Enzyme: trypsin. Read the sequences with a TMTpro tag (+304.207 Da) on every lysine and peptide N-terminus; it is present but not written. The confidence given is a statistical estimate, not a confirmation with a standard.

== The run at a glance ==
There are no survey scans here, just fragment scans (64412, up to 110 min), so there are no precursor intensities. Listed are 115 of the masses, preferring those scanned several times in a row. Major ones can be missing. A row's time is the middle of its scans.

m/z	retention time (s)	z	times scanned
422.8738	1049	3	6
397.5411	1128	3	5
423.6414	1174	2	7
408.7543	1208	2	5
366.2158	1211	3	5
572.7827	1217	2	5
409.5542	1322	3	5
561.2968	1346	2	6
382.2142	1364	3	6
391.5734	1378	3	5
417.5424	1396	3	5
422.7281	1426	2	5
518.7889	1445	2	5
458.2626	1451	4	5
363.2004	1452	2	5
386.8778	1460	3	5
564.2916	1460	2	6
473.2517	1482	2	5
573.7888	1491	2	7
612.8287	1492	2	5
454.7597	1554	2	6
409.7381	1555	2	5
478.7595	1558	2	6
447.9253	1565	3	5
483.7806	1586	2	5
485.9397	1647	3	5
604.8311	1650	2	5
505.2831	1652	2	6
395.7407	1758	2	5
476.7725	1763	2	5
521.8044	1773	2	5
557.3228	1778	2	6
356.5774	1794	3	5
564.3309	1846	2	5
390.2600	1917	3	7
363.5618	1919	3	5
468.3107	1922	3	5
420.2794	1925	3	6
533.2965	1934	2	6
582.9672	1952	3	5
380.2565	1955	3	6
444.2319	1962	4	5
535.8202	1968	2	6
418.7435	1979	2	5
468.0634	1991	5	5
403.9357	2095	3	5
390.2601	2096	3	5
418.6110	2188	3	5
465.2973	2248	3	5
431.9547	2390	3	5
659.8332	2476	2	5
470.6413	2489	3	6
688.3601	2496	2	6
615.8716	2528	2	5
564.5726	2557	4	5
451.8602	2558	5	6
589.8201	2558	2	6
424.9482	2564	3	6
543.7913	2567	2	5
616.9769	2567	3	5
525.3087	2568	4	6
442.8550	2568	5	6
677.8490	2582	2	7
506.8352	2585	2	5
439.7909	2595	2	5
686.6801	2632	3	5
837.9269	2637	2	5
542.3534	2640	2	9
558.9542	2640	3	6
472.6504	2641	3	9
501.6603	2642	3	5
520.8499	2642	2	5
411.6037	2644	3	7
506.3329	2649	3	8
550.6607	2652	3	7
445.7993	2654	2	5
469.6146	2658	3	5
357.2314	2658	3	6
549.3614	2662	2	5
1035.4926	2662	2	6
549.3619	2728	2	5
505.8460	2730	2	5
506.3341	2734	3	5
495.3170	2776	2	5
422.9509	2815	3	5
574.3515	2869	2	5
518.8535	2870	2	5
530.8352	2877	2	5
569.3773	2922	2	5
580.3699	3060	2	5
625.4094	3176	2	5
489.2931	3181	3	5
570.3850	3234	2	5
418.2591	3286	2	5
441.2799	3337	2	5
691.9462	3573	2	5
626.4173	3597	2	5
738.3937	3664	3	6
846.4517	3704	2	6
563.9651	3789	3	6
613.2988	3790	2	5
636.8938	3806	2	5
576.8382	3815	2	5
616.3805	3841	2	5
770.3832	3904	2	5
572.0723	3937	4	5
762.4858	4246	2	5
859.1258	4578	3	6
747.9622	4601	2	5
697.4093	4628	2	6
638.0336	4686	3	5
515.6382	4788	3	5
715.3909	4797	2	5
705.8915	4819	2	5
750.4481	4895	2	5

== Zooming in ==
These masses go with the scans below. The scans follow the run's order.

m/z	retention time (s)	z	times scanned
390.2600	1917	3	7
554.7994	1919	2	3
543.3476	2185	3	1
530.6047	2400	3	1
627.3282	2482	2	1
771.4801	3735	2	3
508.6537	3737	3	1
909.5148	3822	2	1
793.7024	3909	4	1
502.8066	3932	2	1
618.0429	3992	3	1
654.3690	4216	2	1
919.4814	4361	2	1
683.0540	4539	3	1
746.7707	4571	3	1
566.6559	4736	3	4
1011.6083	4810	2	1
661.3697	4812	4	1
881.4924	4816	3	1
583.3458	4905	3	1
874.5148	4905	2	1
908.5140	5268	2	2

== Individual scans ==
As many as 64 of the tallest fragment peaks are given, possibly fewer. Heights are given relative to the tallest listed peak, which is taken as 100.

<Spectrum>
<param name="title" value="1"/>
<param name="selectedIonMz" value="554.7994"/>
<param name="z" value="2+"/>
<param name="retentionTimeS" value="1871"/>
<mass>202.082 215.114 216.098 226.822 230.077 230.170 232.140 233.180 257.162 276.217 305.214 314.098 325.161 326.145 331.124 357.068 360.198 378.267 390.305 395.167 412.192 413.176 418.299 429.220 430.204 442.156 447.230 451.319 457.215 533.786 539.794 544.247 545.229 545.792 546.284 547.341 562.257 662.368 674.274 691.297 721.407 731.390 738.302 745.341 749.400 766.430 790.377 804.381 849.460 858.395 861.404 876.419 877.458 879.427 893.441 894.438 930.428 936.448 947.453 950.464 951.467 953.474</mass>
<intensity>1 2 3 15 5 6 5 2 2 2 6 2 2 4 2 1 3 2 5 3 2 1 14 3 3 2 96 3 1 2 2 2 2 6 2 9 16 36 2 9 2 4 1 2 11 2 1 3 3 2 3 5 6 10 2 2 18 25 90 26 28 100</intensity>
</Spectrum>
Ranked matches:
1. IEDSQGR, probability 99%
Interpreted peaks:
215.114,y2-NH3
232.140,y2
305.214,intact tag
331.124,int DSQ
360.198,y3
390.305,a1
418.299,b1
429.220,y4-H2O
430.204,y4-NH3
447.230,y4
544.247,y5-H2O
545.229,y5-NH3
545.792,parent-H2O 2+
546.284,parent-NH3 2+
547.341,b2
562.257,y5
662.368,b3
674.274,y6-NH3
691.297,y6
721.407,a4
731.390,b4-H2O
749.400,b4
849.460,a5
877.458,b5

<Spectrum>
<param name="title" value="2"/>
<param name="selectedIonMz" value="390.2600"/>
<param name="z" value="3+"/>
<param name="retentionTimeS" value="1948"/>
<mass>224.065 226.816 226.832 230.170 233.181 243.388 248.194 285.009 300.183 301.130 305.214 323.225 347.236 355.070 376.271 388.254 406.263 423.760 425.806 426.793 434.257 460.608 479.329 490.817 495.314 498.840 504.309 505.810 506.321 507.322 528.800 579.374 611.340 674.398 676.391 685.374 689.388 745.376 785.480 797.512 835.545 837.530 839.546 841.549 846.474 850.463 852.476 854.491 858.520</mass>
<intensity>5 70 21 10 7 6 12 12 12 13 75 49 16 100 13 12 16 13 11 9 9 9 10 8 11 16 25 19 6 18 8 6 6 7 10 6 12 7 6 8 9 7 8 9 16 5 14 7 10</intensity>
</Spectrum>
Ranked matches: unidentified

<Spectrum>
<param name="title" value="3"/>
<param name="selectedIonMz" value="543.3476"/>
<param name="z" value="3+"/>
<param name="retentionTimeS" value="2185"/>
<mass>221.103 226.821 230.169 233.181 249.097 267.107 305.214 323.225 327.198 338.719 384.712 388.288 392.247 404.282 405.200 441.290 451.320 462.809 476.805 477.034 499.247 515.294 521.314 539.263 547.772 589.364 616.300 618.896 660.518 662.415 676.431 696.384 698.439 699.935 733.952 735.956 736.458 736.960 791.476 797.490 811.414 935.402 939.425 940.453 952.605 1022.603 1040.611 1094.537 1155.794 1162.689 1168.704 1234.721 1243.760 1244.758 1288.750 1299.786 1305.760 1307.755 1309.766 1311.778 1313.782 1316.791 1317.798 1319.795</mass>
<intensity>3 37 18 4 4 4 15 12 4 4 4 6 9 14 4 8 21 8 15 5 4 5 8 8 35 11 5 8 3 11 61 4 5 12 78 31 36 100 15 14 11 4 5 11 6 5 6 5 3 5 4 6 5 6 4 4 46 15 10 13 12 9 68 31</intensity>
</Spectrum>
Ranked matches:
1. SGKAPQK, probability 85%
Interpreted peaks:
305.214,intact tag
338.719,y3 2+
392.247,b1
441.290,b3 2+
451.320,y1
476.805,b4 2+
589.364,b6 2+
618.896,y6 2+
676.431,y3
952.605,b4

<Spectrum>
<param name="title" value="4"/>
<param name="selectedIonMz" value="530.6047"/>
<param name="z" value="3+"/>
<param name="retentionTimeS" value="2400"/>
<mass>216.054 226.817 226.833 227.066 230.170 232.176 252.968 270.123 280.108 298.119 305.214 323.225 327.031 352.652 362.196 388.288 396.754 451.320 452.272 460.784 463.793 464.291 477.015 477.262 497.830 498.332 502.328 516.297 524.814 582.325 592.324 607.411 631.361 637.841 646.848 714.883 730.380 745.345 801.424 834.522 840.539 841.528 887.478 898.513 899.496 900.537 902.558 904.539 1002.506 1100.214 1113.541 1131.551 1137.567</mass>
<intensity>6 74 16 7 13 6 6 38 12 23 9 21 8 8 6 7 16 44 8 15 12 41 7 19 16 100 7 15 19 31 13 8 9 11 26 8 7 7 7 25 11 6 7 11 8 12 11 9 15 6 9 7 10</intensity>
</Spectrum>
Ranked matches: unknown

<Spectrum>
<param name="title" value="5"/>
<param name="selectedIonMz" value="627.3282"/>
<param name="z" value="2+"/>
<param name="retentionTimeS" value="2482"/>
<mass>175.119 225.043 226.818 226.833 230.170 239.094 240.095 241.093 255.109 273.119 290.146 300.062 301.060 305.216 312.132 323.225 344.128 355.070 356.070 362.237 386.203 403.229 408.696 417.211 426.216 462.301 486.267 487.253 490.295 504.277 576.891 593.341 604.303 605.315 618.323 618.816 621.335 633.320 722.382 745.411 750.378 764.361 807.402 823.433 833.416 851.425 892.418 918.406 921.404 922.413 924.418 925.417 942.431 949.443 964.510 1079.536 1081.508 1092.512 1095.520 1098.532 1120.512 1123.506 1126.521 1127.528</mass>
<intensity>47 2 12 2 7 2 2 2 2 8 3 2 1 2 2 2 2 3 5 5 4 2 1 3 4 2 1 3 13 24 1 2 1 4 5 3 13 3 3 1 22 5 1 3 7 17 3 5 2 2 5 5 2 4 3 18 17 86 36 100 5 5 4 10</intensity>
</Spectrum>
Ranked matches:
1. GQMETLDR, probability 99%
Interpreted peaks:
175.119,y1
273.119,y2-NH3
290.146,y2
305.216,intact tag
362.237,b1
386.203,y3-NH3
403.229,y3
462.301,a2
486.267,y4-H2O
487.253,y4-NH3
490.295,b2
504.277,y4
593.341,a3
604.303,b3-NH3
618.323,parent-H2O 2+
618.816,parent-NH3 2+
621.335,b3
633.320,y5
722.382,a4
750.378,b4
764.361,y6
823.433,a5
833.416,b5-H2O
851.425,b5
892.418,y7
964.510,b6
1079.536,b7

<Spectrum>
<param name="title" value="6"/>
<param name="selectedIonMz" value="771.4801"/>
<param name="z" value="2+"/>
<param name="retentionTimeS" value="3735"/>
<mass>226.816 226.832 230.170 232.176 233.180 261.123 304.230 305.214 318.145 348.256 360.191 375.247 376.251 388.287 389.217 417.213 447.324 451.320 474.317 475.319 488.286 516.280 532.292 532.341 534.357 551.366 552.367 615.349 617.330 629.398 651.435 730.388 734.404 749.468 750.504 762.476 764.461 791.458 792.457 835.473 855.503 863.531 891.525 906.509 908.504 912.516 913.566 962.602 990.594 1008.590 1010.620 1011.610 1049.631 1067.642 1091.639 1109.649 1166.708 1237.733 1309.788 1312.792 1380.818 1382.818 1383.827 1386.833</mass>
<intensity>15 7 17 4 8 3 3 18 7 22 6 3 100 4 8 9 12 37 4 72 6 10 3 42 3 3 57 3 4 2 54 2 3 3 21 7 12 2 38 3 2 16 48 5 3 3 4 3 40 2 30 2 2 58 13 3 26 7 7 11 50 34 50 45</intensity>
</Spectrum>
Ranked matches:
1. AVGPYVVTK, probability 99%
Interpreted peaks:
261.123,int PY
305.214,intact tag
318.145,int GPY
348.256,a1
360.191,int PYV
376.251,b1
417.213,int VGPY
447.324,a2
451.320,y1
475.319,b2
532.341,b3
534.357,y2-H2O
552.367,y2
629.398,b4
651.435,y3
750.504,y4
762.476,parent-H2O 2+
764.461,a5
792.457,b5
863.531,a6
891.525,b6
913.566,y5
962.602,a7
990.594,b7
1010.620,y6
1049.631,y7-H2O
1067.642,y7
1091.639,b8
1166.708,y8

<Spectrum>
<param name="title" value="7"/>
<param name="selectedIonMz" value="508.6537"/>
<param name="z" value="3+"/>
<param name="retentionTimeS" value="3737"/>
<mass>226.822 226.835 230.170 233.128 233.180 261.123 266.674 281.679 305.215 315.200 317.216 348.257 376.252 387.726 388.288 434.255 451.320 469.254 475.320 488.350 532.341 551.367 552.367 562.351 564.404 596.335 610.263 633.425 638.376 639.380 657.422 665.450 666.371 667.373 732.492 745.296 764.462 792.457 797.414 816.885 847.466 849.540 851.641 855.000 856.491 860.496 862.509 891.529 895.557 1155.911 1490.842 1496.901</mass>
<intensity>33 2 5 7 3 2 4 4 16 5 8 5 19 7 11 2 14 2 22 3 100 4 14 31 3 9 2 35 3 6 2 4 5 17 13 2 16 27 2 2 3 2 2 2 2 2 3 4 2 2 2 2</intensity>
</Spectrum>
Ranked matches: unidentified

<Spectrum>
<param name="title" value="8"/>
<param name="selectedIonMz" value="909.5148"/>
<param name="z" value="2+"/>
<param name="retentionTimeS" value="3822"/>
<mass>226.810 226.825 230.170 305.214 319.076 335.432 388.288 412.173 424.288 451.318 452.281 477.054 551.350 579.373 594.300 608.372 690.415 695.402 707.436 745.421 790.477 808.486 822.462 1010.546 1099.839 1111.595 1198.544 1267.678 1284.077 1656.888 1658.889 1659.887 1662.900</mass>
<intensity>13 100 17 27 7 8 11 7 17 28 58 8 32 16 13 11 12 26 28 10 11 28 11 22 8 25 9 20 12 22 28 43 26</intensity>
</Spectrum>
Ranked matches:
1. FVGSLTSDQQK, probability 99%
Interpreted peaks:
305.214,intact tag
424.288,a1
451.318,y1
452.281,b1
551.350,b2
579.373,y2
608.372,b3
690.415,y3-NH3
695.402,b4
707.436,y3
790.477,b5-H2O
808.486,b5
822.462,y4
1010.546,y6
1111.595,b8
1267.678,y9

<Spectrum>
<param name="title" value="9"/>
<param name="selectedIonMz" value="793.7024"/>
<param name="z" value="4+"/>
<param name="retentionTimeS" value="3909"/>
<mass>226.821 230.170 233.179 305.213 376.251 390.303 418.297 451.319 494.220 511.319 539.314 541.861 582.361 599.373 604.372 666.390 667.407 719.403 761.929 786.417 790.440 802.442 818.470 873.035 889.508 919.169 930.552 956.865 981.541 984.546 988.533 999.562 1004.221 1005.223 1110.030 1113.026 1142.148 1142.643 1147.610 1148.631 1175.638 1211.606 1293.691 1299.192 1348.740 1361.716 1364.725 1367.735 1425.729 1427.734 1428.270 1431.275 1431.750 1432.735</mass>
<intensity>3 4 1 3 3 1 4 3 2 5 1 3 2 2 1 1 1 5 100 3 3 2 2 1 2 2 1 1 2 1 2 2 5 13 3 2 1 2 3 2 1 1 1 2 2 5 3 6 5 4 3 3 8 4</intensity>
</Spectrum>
Ranked matches:
1. LWDAVTGQHDKDDQAKK, probability 99%
Interpreted peaks:
305.213,intact tag
390.303,a1
418.297,b1
451.319,y1
541.861,y4 2+
582.361,y7 3+
599.373,y5 2+
604.372,b2
666.390,y9 3+
719.403,b3
790.440,b4
818.470,y14 3+
873.035,y7 2+
889.508,b5
930.552,y8 2+
1142.148,y12 2+
1142.643,y12 2+ 13C
1175.638,b8

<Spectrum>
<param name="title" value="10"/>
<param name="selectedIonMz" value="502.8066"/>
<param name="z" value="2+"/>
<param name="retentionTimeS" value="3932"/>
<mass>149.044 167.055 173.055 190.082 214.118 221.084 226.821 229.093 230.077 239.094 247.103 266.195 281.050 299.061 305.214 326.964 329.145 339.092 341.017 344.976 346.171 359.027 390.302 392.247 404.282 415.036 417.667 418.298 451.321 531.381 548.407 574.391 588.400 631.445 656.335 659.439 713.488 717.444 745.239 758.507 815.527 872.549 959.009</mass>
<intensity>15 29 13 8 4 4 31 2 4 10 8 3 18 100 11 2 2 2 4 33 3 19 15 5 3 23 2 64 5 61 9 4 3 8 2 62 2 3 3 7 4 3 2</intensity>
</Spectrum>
Ranked matches:
1. LLQVGGN, probability 99%
Interpreted peaks:
173.055,y2-NH3
190.082,y2
214.118,int VGG
229.093,y3-H2O
230.077,y3-NH3
247.103,y3
305.214,intact tag
329.145,y4-NH3
346.171,y4
390.302,a1
418.298,b1
531.381,b2
631.445,a3
659.439,b3
758.507,b4
815.527,b5
872.549,b6

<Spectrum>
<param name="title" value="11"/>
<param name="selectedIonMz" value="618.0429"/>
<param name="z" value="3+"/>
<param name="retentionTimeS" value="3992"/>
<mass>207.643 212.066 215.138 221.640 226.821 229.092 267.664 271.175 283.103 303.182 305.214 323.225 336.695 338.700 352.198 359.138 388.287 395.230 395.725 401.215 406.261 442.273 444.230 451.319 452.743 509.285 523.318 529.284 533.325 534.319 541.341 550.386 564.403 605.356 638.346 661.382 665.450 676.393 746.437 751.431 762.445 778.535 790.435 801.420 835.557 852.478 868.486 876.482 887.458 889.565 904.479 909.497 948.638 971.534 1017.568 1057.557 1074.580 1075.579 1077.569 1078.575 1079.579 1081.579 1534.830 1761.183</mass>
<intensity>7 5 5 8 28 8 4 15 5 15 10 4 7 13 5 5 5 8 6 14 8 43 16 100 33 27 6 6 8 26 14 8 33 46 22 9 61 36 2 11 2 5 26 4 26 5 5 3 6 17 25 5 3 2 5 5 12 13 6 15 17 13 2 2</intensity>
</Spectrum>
Ranked matches:
1. TQAANNLGITIK, probability 99%
Interpreted peaks:
215.138,int IT
229.092,int NN
305.214,intact tag
406.261,b1
451.319,y1
534.319,b2
564.403,y2
605.356,b3
665.450,y3
676.393,b4
762.445,a5
778.535,y4
790.435,b5
835.557,y5
876.482,a6
887.458,b6-NH3
904.479,b6
948.638,y6
1017.568,b7
1057.557,b8-NH3
1074.580,b8
1075.579,b8 13C

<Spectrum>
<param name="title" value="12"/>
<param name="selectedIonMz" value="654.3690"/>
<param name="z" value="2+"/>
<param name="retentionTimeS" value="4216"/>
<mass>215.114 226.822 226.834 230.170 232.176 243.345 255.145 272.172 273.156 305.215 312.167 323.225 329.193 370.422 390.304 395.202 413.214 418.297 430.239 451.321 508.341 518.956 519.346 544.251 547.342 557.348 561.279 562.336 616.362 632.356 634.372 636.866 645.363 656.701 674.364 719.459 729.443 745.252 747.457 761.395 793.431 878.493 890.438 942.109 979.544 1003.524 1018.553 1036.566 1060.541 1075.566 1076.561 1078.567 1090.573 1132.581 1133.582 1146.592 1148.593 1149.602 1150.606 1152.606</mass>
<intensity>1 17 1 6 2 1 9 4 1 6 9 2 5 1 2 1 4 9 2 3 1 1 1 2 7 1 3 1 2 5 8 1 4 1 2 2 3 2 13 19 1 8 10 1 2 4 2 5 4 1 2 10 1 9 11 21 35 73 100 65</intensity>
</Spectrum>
Ranked matches:
1. LESLMTGPR, probability 99%
Interpreted peaks:
255.145,y2-NH3
272.172,y2
305.215,intact tag
312.167,y3-NH3
329.193,y3
390.304,a1
413.214,y4-NH3
418.297,b1
430.239,y4
519.346,a2
544.251,y5-NH3
547.342,b2
561.279,y5
616.362,b3-H2O
634.372,b3
645.363,parent-H2O 2+
674.364,y6
719.459,a4
729.443,b4-H2O
747.457,b4
761.395,y7
878.493,b5
890.438,y8
979.544,b6
1018.553,b7-H2O
1036.566,b7

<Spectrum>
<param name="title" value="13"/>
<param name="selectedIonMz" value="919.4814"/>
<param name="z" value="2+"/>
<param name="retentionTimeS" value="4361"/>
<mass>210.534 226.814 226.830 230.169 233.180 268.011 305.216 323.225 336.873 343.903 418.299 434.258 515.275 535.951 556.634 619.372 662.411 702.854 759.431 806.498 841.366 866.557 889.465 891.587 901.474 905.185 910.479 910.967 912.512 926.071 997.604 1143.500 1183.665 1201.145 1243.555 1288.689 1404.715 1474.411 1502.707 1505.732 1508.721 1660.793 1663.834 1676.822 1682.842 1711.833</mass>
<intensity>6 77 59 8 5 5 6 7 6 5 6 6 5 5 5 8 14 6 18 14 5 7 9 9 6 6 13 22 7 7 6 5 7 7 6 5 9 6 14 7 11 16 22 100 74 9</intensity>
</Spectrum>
Ranked matches:
1. EKMWSFMDR, probability 95%
Interpreted peaks:
305.216,intact tag
434.258,b1
702.854,y8 2+
841.366,y6
866.557,b2
910.479,parent-H2O 2+
910.967,parent-NH3 2+
997.604,b3
1183.665,b4
1404.715,y8
1663.834,b8

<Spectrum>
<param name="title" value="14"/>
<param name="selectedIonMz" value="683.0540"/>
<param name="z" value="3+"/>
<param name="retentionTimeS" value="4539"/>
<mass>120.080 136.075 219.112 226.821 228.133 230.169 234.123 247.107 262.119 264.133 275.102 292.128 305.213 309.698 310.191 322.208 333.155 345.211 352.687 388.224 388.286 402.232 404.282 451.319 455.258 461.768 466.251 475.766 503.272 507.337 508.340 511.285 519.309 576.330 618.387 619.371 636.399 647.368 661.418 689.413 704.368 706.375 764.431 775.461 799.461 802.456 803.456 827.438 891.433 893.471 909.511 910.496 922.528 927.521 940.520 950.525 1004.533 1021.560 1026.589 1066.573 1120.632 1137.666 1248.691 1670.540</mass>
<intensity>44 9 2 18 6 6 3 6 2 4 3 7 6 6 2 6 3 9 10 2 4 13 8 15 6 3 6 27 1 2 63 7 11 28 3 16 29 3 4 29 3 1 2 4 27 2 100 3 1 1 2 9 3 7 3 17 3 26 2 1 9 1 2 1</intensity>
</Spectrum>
Ranked matches:
1. VDGLNFAVQYQGK, probability 99%
Interpreted peaks:
120.080,imm. F
136.075,imm. Y
219.112,int FA
228.133,int LN
234.123,int NF-CO
262.119,int NF
264.133,int QY-CO
292.128,int QY
305.213,intact tag
310.191,y3-NH3 2+
333.155,int NFA
404.282,b1
451.319,y1
508.340,y2
519.309,b2
576.330,b3
618.387,y3-H2O
619.371,y3-NH3
636.399,y3
661.418,a4
689.413,b4
775.461,a5
799.461,y4
803.456,b5
910.496,y5-NH3
922.528,a6
927.521,y5
950.525,b6
1004.533,b7-NH3
1021.560,b7
1026.589,y6
1120.632,b8
1248.691,b9

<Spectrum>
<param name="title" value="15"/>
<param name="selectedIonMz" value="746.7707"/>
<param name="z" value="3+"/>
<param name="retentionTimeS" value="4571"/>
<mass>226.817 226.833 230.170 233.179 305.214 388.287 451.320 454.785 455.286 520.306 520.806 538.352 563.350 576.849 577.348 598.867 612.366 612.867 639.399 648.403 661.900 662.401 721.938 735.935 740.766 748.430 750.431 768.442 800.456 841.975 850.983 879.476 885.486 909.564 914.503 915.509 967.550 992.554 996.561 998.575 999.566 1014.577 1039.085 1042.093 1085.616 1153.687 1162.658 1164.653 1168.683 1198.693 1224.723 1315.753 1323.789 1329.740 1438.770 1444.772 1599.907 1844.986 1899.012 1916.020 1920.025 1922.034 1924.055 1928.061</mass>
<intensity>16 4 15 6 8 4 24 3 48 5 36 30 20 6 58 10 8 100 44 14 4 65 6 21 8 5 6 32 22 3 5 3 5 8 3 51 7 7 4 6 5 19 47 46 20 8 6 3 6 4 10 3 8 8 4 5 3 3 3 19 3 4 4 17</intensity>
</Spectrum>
Ranked matches:
1. GKDMIAVFETSK, probability 99%
Interpreted peaks:
305.214,intact tag
451.320,y1
455.286,b3 2+
520.806,b4 2+
538.352,y2
577.348,b5 2+
612.867,b6 2+
639.399,y3
662.401,b7 2+
735.935,b8 2+
740.766,parent-H2O 3+
750.431,y4-H2O
768.442,y4
800.456,b9 2+
841.975,b10-H2O 2+
850.983,b10 2+
885.486,b11-H2O 2+
909.564,b3
915.509,y5
996.561,y6-H2O
1014.577,y6
1085.616,y7
1153.687,b5
1198.693,y8
1224.723,b6
1323.789,b7
1329.740,y9
1444.772,y10
1599.907,b9

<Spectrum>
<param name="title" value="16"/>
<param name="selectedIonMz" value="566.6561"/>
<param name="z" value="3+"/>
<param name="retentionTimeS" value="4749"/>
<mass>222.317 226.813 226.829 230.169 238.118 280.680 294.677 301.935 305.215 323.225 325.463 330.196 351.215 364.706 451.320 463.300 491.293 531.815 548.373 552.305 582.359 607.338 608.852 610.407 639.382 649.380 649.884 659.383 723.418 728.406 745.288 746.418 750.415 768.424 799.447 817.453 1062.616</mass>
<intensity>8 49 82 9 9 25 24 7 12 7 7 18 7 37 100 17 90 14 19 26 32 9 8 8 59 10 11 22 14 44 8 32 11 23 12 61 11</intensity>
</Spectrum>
Ranked matches:
1. WPASAIEGMK, probability 99%
Interpreted peaks:
305.215,intact tag
451.320,y1
463.300,a1
491.293,b1
582.359,y2
639.382,y3
659.383,b3
728.406,b4-H2O
746.418,b4
750.415,y4-H2O
768.424,y4
799.447,b5-H2O
817.453,b5

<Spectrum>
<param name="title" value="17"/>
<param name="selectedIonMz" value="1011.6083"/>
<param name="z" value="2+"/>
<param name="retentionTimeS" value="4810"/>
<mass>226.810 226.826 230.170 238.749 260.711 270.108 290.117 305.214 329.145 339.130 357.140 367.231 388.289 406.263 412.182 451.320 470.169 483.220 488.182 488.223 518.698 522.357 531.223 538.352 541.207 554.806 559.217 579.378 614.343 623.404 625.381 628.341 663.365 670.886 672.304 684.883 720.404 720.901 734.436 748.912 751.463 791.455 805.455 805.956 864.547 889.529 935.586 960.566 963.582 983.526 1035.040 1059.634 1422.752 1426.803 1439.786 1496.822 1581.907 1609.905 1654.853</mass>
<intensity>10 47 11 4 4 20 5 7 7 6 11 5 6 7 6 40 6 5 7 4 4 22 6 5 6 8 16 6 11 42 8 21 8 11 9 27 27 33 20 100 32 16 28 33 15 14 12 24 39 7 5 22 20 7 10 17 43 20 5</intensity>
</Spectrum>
Ranked matches:
1. TGAELLAVPGIASSK, probability 99%
Interpreted peaks:
305.214,intact tag
406.263,b1
451.320,y1
538.352,y2
625.381,y3
663.365,b4
889.529,b6
960.566,b7
963.582,y7
1059.634,b8
Likely interfering peptide: TGRPTYQFLAGIPGDSMAIQTAK (3+), giving y2 522.357, y3 623.404, y4 751.463, y5 864.547, y6 935.586, y11 1422.752, b11 1496.822, b12 1609.905

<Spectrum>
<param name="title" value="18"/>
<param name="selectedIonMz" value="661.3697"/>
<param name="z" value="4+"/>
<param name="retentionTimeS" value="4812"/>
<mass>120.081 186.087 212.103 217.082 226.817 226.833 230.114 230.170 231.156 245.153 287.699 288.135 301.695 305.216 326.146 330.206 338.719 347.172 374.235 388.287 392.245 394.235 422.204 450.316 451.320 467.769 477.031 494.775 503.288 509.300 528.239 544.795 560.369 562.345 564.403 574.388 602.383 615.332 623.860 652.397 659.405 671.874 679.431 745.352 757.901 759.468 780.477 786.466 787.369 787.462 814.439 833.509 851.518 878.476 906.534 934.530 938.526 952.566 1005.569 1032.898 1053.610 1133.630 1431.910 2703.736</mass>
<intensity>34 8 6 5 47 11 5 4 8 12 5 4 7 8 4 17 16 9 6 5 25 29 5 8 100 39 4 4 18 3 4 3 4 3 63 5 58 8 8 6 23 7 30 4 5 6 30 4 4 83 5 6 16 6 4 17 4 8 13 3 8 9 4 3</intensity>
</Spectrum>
Ranked matches:
1. SPLGQFAQLGGTQTTATDLK, probability 99%
Interpreted peaks:
120.081,imm. F
186.087,int GQ
212.103,int TQ-H2O
217.082,int TD
230.114,int TQ
305.216,intact tag
347.172,int QFA
392.245,b1
451.320,y1
564.403,y2
574.388,a3
602.383,b3
659.405,b4
679.431,y3
759.468,a5
780.477,y4
787.462,b5
833.509,y5-H2O
851.518,y5
906.534,a6
934.530,b6
952.566,y6
1005.569,b7
1053.610,y7
1133.630,b8

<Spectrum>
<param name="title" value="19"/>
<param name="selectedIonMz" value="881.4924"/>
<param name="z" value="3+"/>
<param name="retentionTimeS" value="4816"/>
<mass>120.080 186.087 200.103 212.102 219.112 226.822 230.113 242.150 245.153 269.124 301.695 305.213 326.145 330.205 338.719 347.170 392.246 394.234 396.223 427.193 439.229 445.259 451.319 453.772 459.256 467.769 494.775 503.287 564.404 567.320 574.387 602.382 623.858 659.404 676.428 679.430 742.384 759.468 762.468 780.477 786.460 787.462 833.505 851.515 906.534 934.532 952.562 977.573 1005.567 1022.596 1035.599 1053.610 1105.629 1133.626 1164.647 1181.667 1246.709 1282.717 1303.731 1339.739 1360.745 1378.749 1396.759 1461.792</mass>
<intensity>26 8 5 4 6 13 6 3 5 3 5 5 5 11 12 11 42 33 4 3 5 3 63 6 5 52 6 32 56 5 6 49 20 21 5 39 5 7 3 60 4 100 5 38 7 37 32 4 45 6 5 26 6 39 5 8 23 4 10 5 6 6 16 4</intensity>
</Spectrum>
Same neutral mass as scan 18, in a different charge state and at about the same time. Shared peaks include scan 18's b8, y1, y2, y3, y4, y5, y6 and y7.
Ranked matches:
1. SPLGQFAQLGGTQTTATDLK, probability 99%
Interpreted peaks:
120.080,imm. F
186.087,int GQ
200.103,int AQ
212.102,int TQ-H2O
219.112,int FA
230.113,int TQ
242.150,int QL
305.213,intact tag
347.170,int QFA
392.246,b1
396.223,int PLGQ
451.319,y1
564.404,y2
574.387,a3
602.382,b3
659.404,b4
679.430,y3
759.468,a5
762.468,y4-H2O
780.477,y4
787.462,b5
833.505,y5-H2O
851.515,y5
906.534,a6
934.532,b6
952.562,y6
977.573,a7
1005.567,b7
1035.599,y7-H2O
1053.610,y7
1105.629,a8
1133.626,b8
1164.647,y8-NH3
1181.667,y8
1246.709,b9
1282.717,y9
1303.731,b10
1339.739,y10
1360.745,b11
1378.749,y11-H2O
1396.759,y11
1461.792,b12

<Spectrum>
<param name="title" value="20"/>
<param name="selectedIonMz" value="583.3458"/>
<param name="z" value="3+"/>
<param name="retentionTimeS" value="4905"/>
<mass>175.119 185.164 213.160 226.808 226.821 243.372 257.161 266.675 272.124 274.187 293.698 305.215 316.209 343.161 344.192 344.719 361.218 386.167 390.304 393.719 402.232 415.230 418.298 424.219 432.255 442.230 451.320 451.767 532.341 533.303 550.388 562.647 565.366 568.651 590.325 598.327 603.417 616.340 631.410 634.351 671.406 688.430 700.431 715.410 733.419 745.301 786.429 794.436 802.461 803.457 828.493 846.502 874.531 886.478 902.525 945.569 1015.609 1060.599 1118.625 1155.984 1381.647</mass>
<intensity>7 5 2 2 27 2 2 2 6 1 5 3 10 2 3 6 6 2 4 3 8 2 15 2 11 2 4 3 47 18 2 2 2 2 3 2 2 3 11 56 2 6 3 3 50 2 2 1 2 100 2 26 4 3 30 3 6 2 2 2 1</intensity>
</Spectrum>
Ranked matches:
1. INVGDVLVTTASVR, probability 99%
Interpreted peaks:
175.119,y1
185.164,int VL-CO
213.160,int VL
257.161,y2-NH3
272.124,int VGD
274.187,y2
305.215,intact tag
344.192,y3-NH3
361.218,y3
386.167,int NVGD
390.304,a1
415.230,y4-NH3
418.298,b1
432.255,y4
532.341,b2
533.303,y5
603.417,a3
616.340,y6-H2O
631.410,b3
634.351,y6
671.406,b4-NH3
688.430,b4
715.410,y7-H2O
733.419,y7
786.429,b5-NH3
803.457,b5
828.493,y8-H2O
846.502,y8
874.531,a6
902.525,b6
945.569,y9
1015.609,b7
1060.599,y10

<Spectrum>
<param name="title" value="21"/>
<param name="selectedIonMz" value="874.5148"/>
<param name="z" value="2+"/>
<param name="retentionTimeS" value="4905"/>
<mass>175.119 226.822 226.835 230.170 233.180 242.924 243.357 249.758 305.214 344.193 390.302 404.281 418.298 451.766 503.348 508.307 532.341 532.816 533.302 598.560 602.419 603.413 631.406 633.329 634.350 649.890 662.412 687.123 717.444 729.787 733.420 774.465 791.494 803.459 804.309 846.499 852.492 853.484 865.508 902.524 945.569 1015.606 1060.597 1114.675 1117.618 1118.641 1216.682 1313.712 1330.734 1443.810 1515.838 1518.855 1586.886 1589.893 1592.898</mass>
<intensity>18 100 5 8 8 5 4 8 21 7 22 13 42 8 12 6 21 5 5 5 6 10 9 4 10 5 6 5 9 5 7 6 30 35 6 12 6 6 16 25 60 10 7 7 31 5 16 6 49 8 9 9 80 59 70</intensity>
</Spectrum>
Same neutral mass as scan 20, at another charge and at about the same time. The peaks in common include scan 20's b7, y1, y5, y6, y7, y8, y9 and y10.
Ranked matches:
1. INVGDVLVTTASVR, probability 99%
Interpreted peaks:
175.119,y1
305.214,intact tag
344.193,y3-NH3
390.302,a1
418.298,b1
532.341,b2
533.302,y5
603.413,a3
631.406,b3
634.350,y6
733.420,y7
803.459,b5
846.499,y8
865.508,parent-H2O 2+
902.524,b6
945.569,y9
1015.606,b7
1060.597,y10
1114.675,b8
1117.618,y11
1216.682,y12
1313.712,y13-NH3
1330.734,y13

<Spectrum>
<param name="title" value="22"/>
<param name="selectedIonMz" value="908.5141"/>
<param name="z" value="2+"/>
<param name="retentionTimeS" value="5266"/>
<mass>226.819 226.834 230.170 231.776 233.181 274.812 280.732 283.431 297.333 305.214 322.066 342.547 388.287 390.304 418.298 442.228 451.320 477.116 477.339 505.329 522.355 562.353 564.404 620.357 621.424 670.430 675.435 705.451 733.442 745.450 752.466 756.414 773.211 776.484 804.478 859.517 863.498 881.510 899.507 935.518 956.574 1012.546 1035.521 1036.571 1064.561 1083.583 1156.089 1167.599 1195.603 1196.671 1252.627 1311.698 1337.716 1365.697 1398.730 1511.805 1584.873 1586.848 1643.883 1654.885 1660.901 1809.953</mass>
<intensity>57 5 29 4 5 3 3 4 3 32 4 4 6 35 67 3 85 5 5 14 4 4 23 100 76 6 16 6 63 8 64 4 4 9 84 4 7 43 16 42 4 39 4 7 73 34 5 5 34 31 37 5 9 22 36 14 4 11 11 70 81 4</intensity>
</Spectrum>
Ranked matches:
1. LSDLAMEMGLK, probability 99%
Interpreted peaks:
305.214,intact tag
390.304,a1
418.298,b1
451.320,y1
477.339,a2
505.329,b2
564.404,y2
620.357,b3
621.424,y3
705.451,a4
733.442,b4
752.466,y4
776.484,a5
804.478,b5
863.498,y5-H2O
881.510,y5
899.507,parent-H2O 2+
935.518,b6
1012.546,y6
1036.571,a7
1064.561,b7
1083.583,y7
1195.603,b8
1196.671,y8
1252.627,b9
1311.698,y9
1337.716,a10
1365.697,b10
1398.730,y10

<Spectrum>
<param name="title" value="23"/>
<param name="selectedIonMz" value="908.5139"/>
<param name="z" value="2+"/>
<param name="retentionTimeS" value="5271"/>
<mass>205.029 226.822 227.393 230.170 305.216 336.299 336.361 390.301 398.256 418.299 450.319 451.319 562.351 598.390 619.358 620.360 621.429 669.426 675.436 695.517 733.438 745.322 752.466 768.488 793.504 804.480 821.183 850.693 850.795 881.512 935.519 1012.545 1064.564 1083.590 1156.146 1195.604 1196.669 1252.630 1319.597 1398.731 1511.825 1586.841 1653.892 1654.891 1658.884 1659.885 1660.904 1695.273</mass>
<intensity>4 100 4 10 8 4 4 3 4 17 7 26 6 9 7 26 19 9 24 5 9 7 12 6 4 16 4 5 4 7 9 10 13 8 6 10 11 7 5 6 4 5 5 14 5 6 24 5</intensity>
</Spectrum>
The same precursor as scan 22 and at about the same time. The peaks in common include scan 22's y1, y3, y4, y5, y6, y7, y8 and y10.
Ranked matches:
1. LSDLAMEMGLK, probability 99%
Interpreted peaks:
305.216,intact tag
390.301,a1
418.299,b1
451.319,y1
620.360,b3
621.429,y3
733.438,b4
752.466,y4
804.480,b5
881.512,y5
935.519,b6
1012.545,y6
1064.564,b7
1083.590,y7
1195.604,b8
1196.669,y8
1252.630,b9
1398.731,y10

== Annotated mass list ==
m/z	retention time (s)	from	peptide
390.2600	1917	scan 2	unknown
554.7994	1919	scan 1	IEDSQGR
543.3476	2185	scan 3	SGKAPQK
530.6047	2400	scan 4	unknown
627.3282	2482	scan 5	GQMETLDR
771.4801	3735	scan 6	AVGPYVVTK
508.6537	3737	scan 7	unknown
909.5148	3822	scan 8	FVGSLTSDQQK
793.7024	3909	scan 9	LWDAVTGQHDKDDQAKK
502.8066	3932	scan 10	LLQVGGN
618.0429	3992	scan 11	TQAANNLGITIK
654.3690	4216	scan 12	LESLMTGPR
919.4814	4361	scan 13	EKMWSFMDR
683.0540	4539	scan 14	VDGLNFAVQYQGK
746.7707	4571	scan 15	GKDMIAVFETSK
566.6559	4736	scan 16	WPASAIEGMK
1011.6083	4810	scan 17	TGAELLAVPGIASSK
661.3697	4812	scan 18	SPLGQFAQLGGTQTTATDLK
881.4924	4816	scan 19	SPLGQFAQLGGTQTTATDLK
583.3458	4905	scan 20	INVGDVLVTTASVR
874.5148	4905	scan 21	INVGDVLVTTASVR
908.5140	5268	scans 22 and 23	LSDLAMEMGLK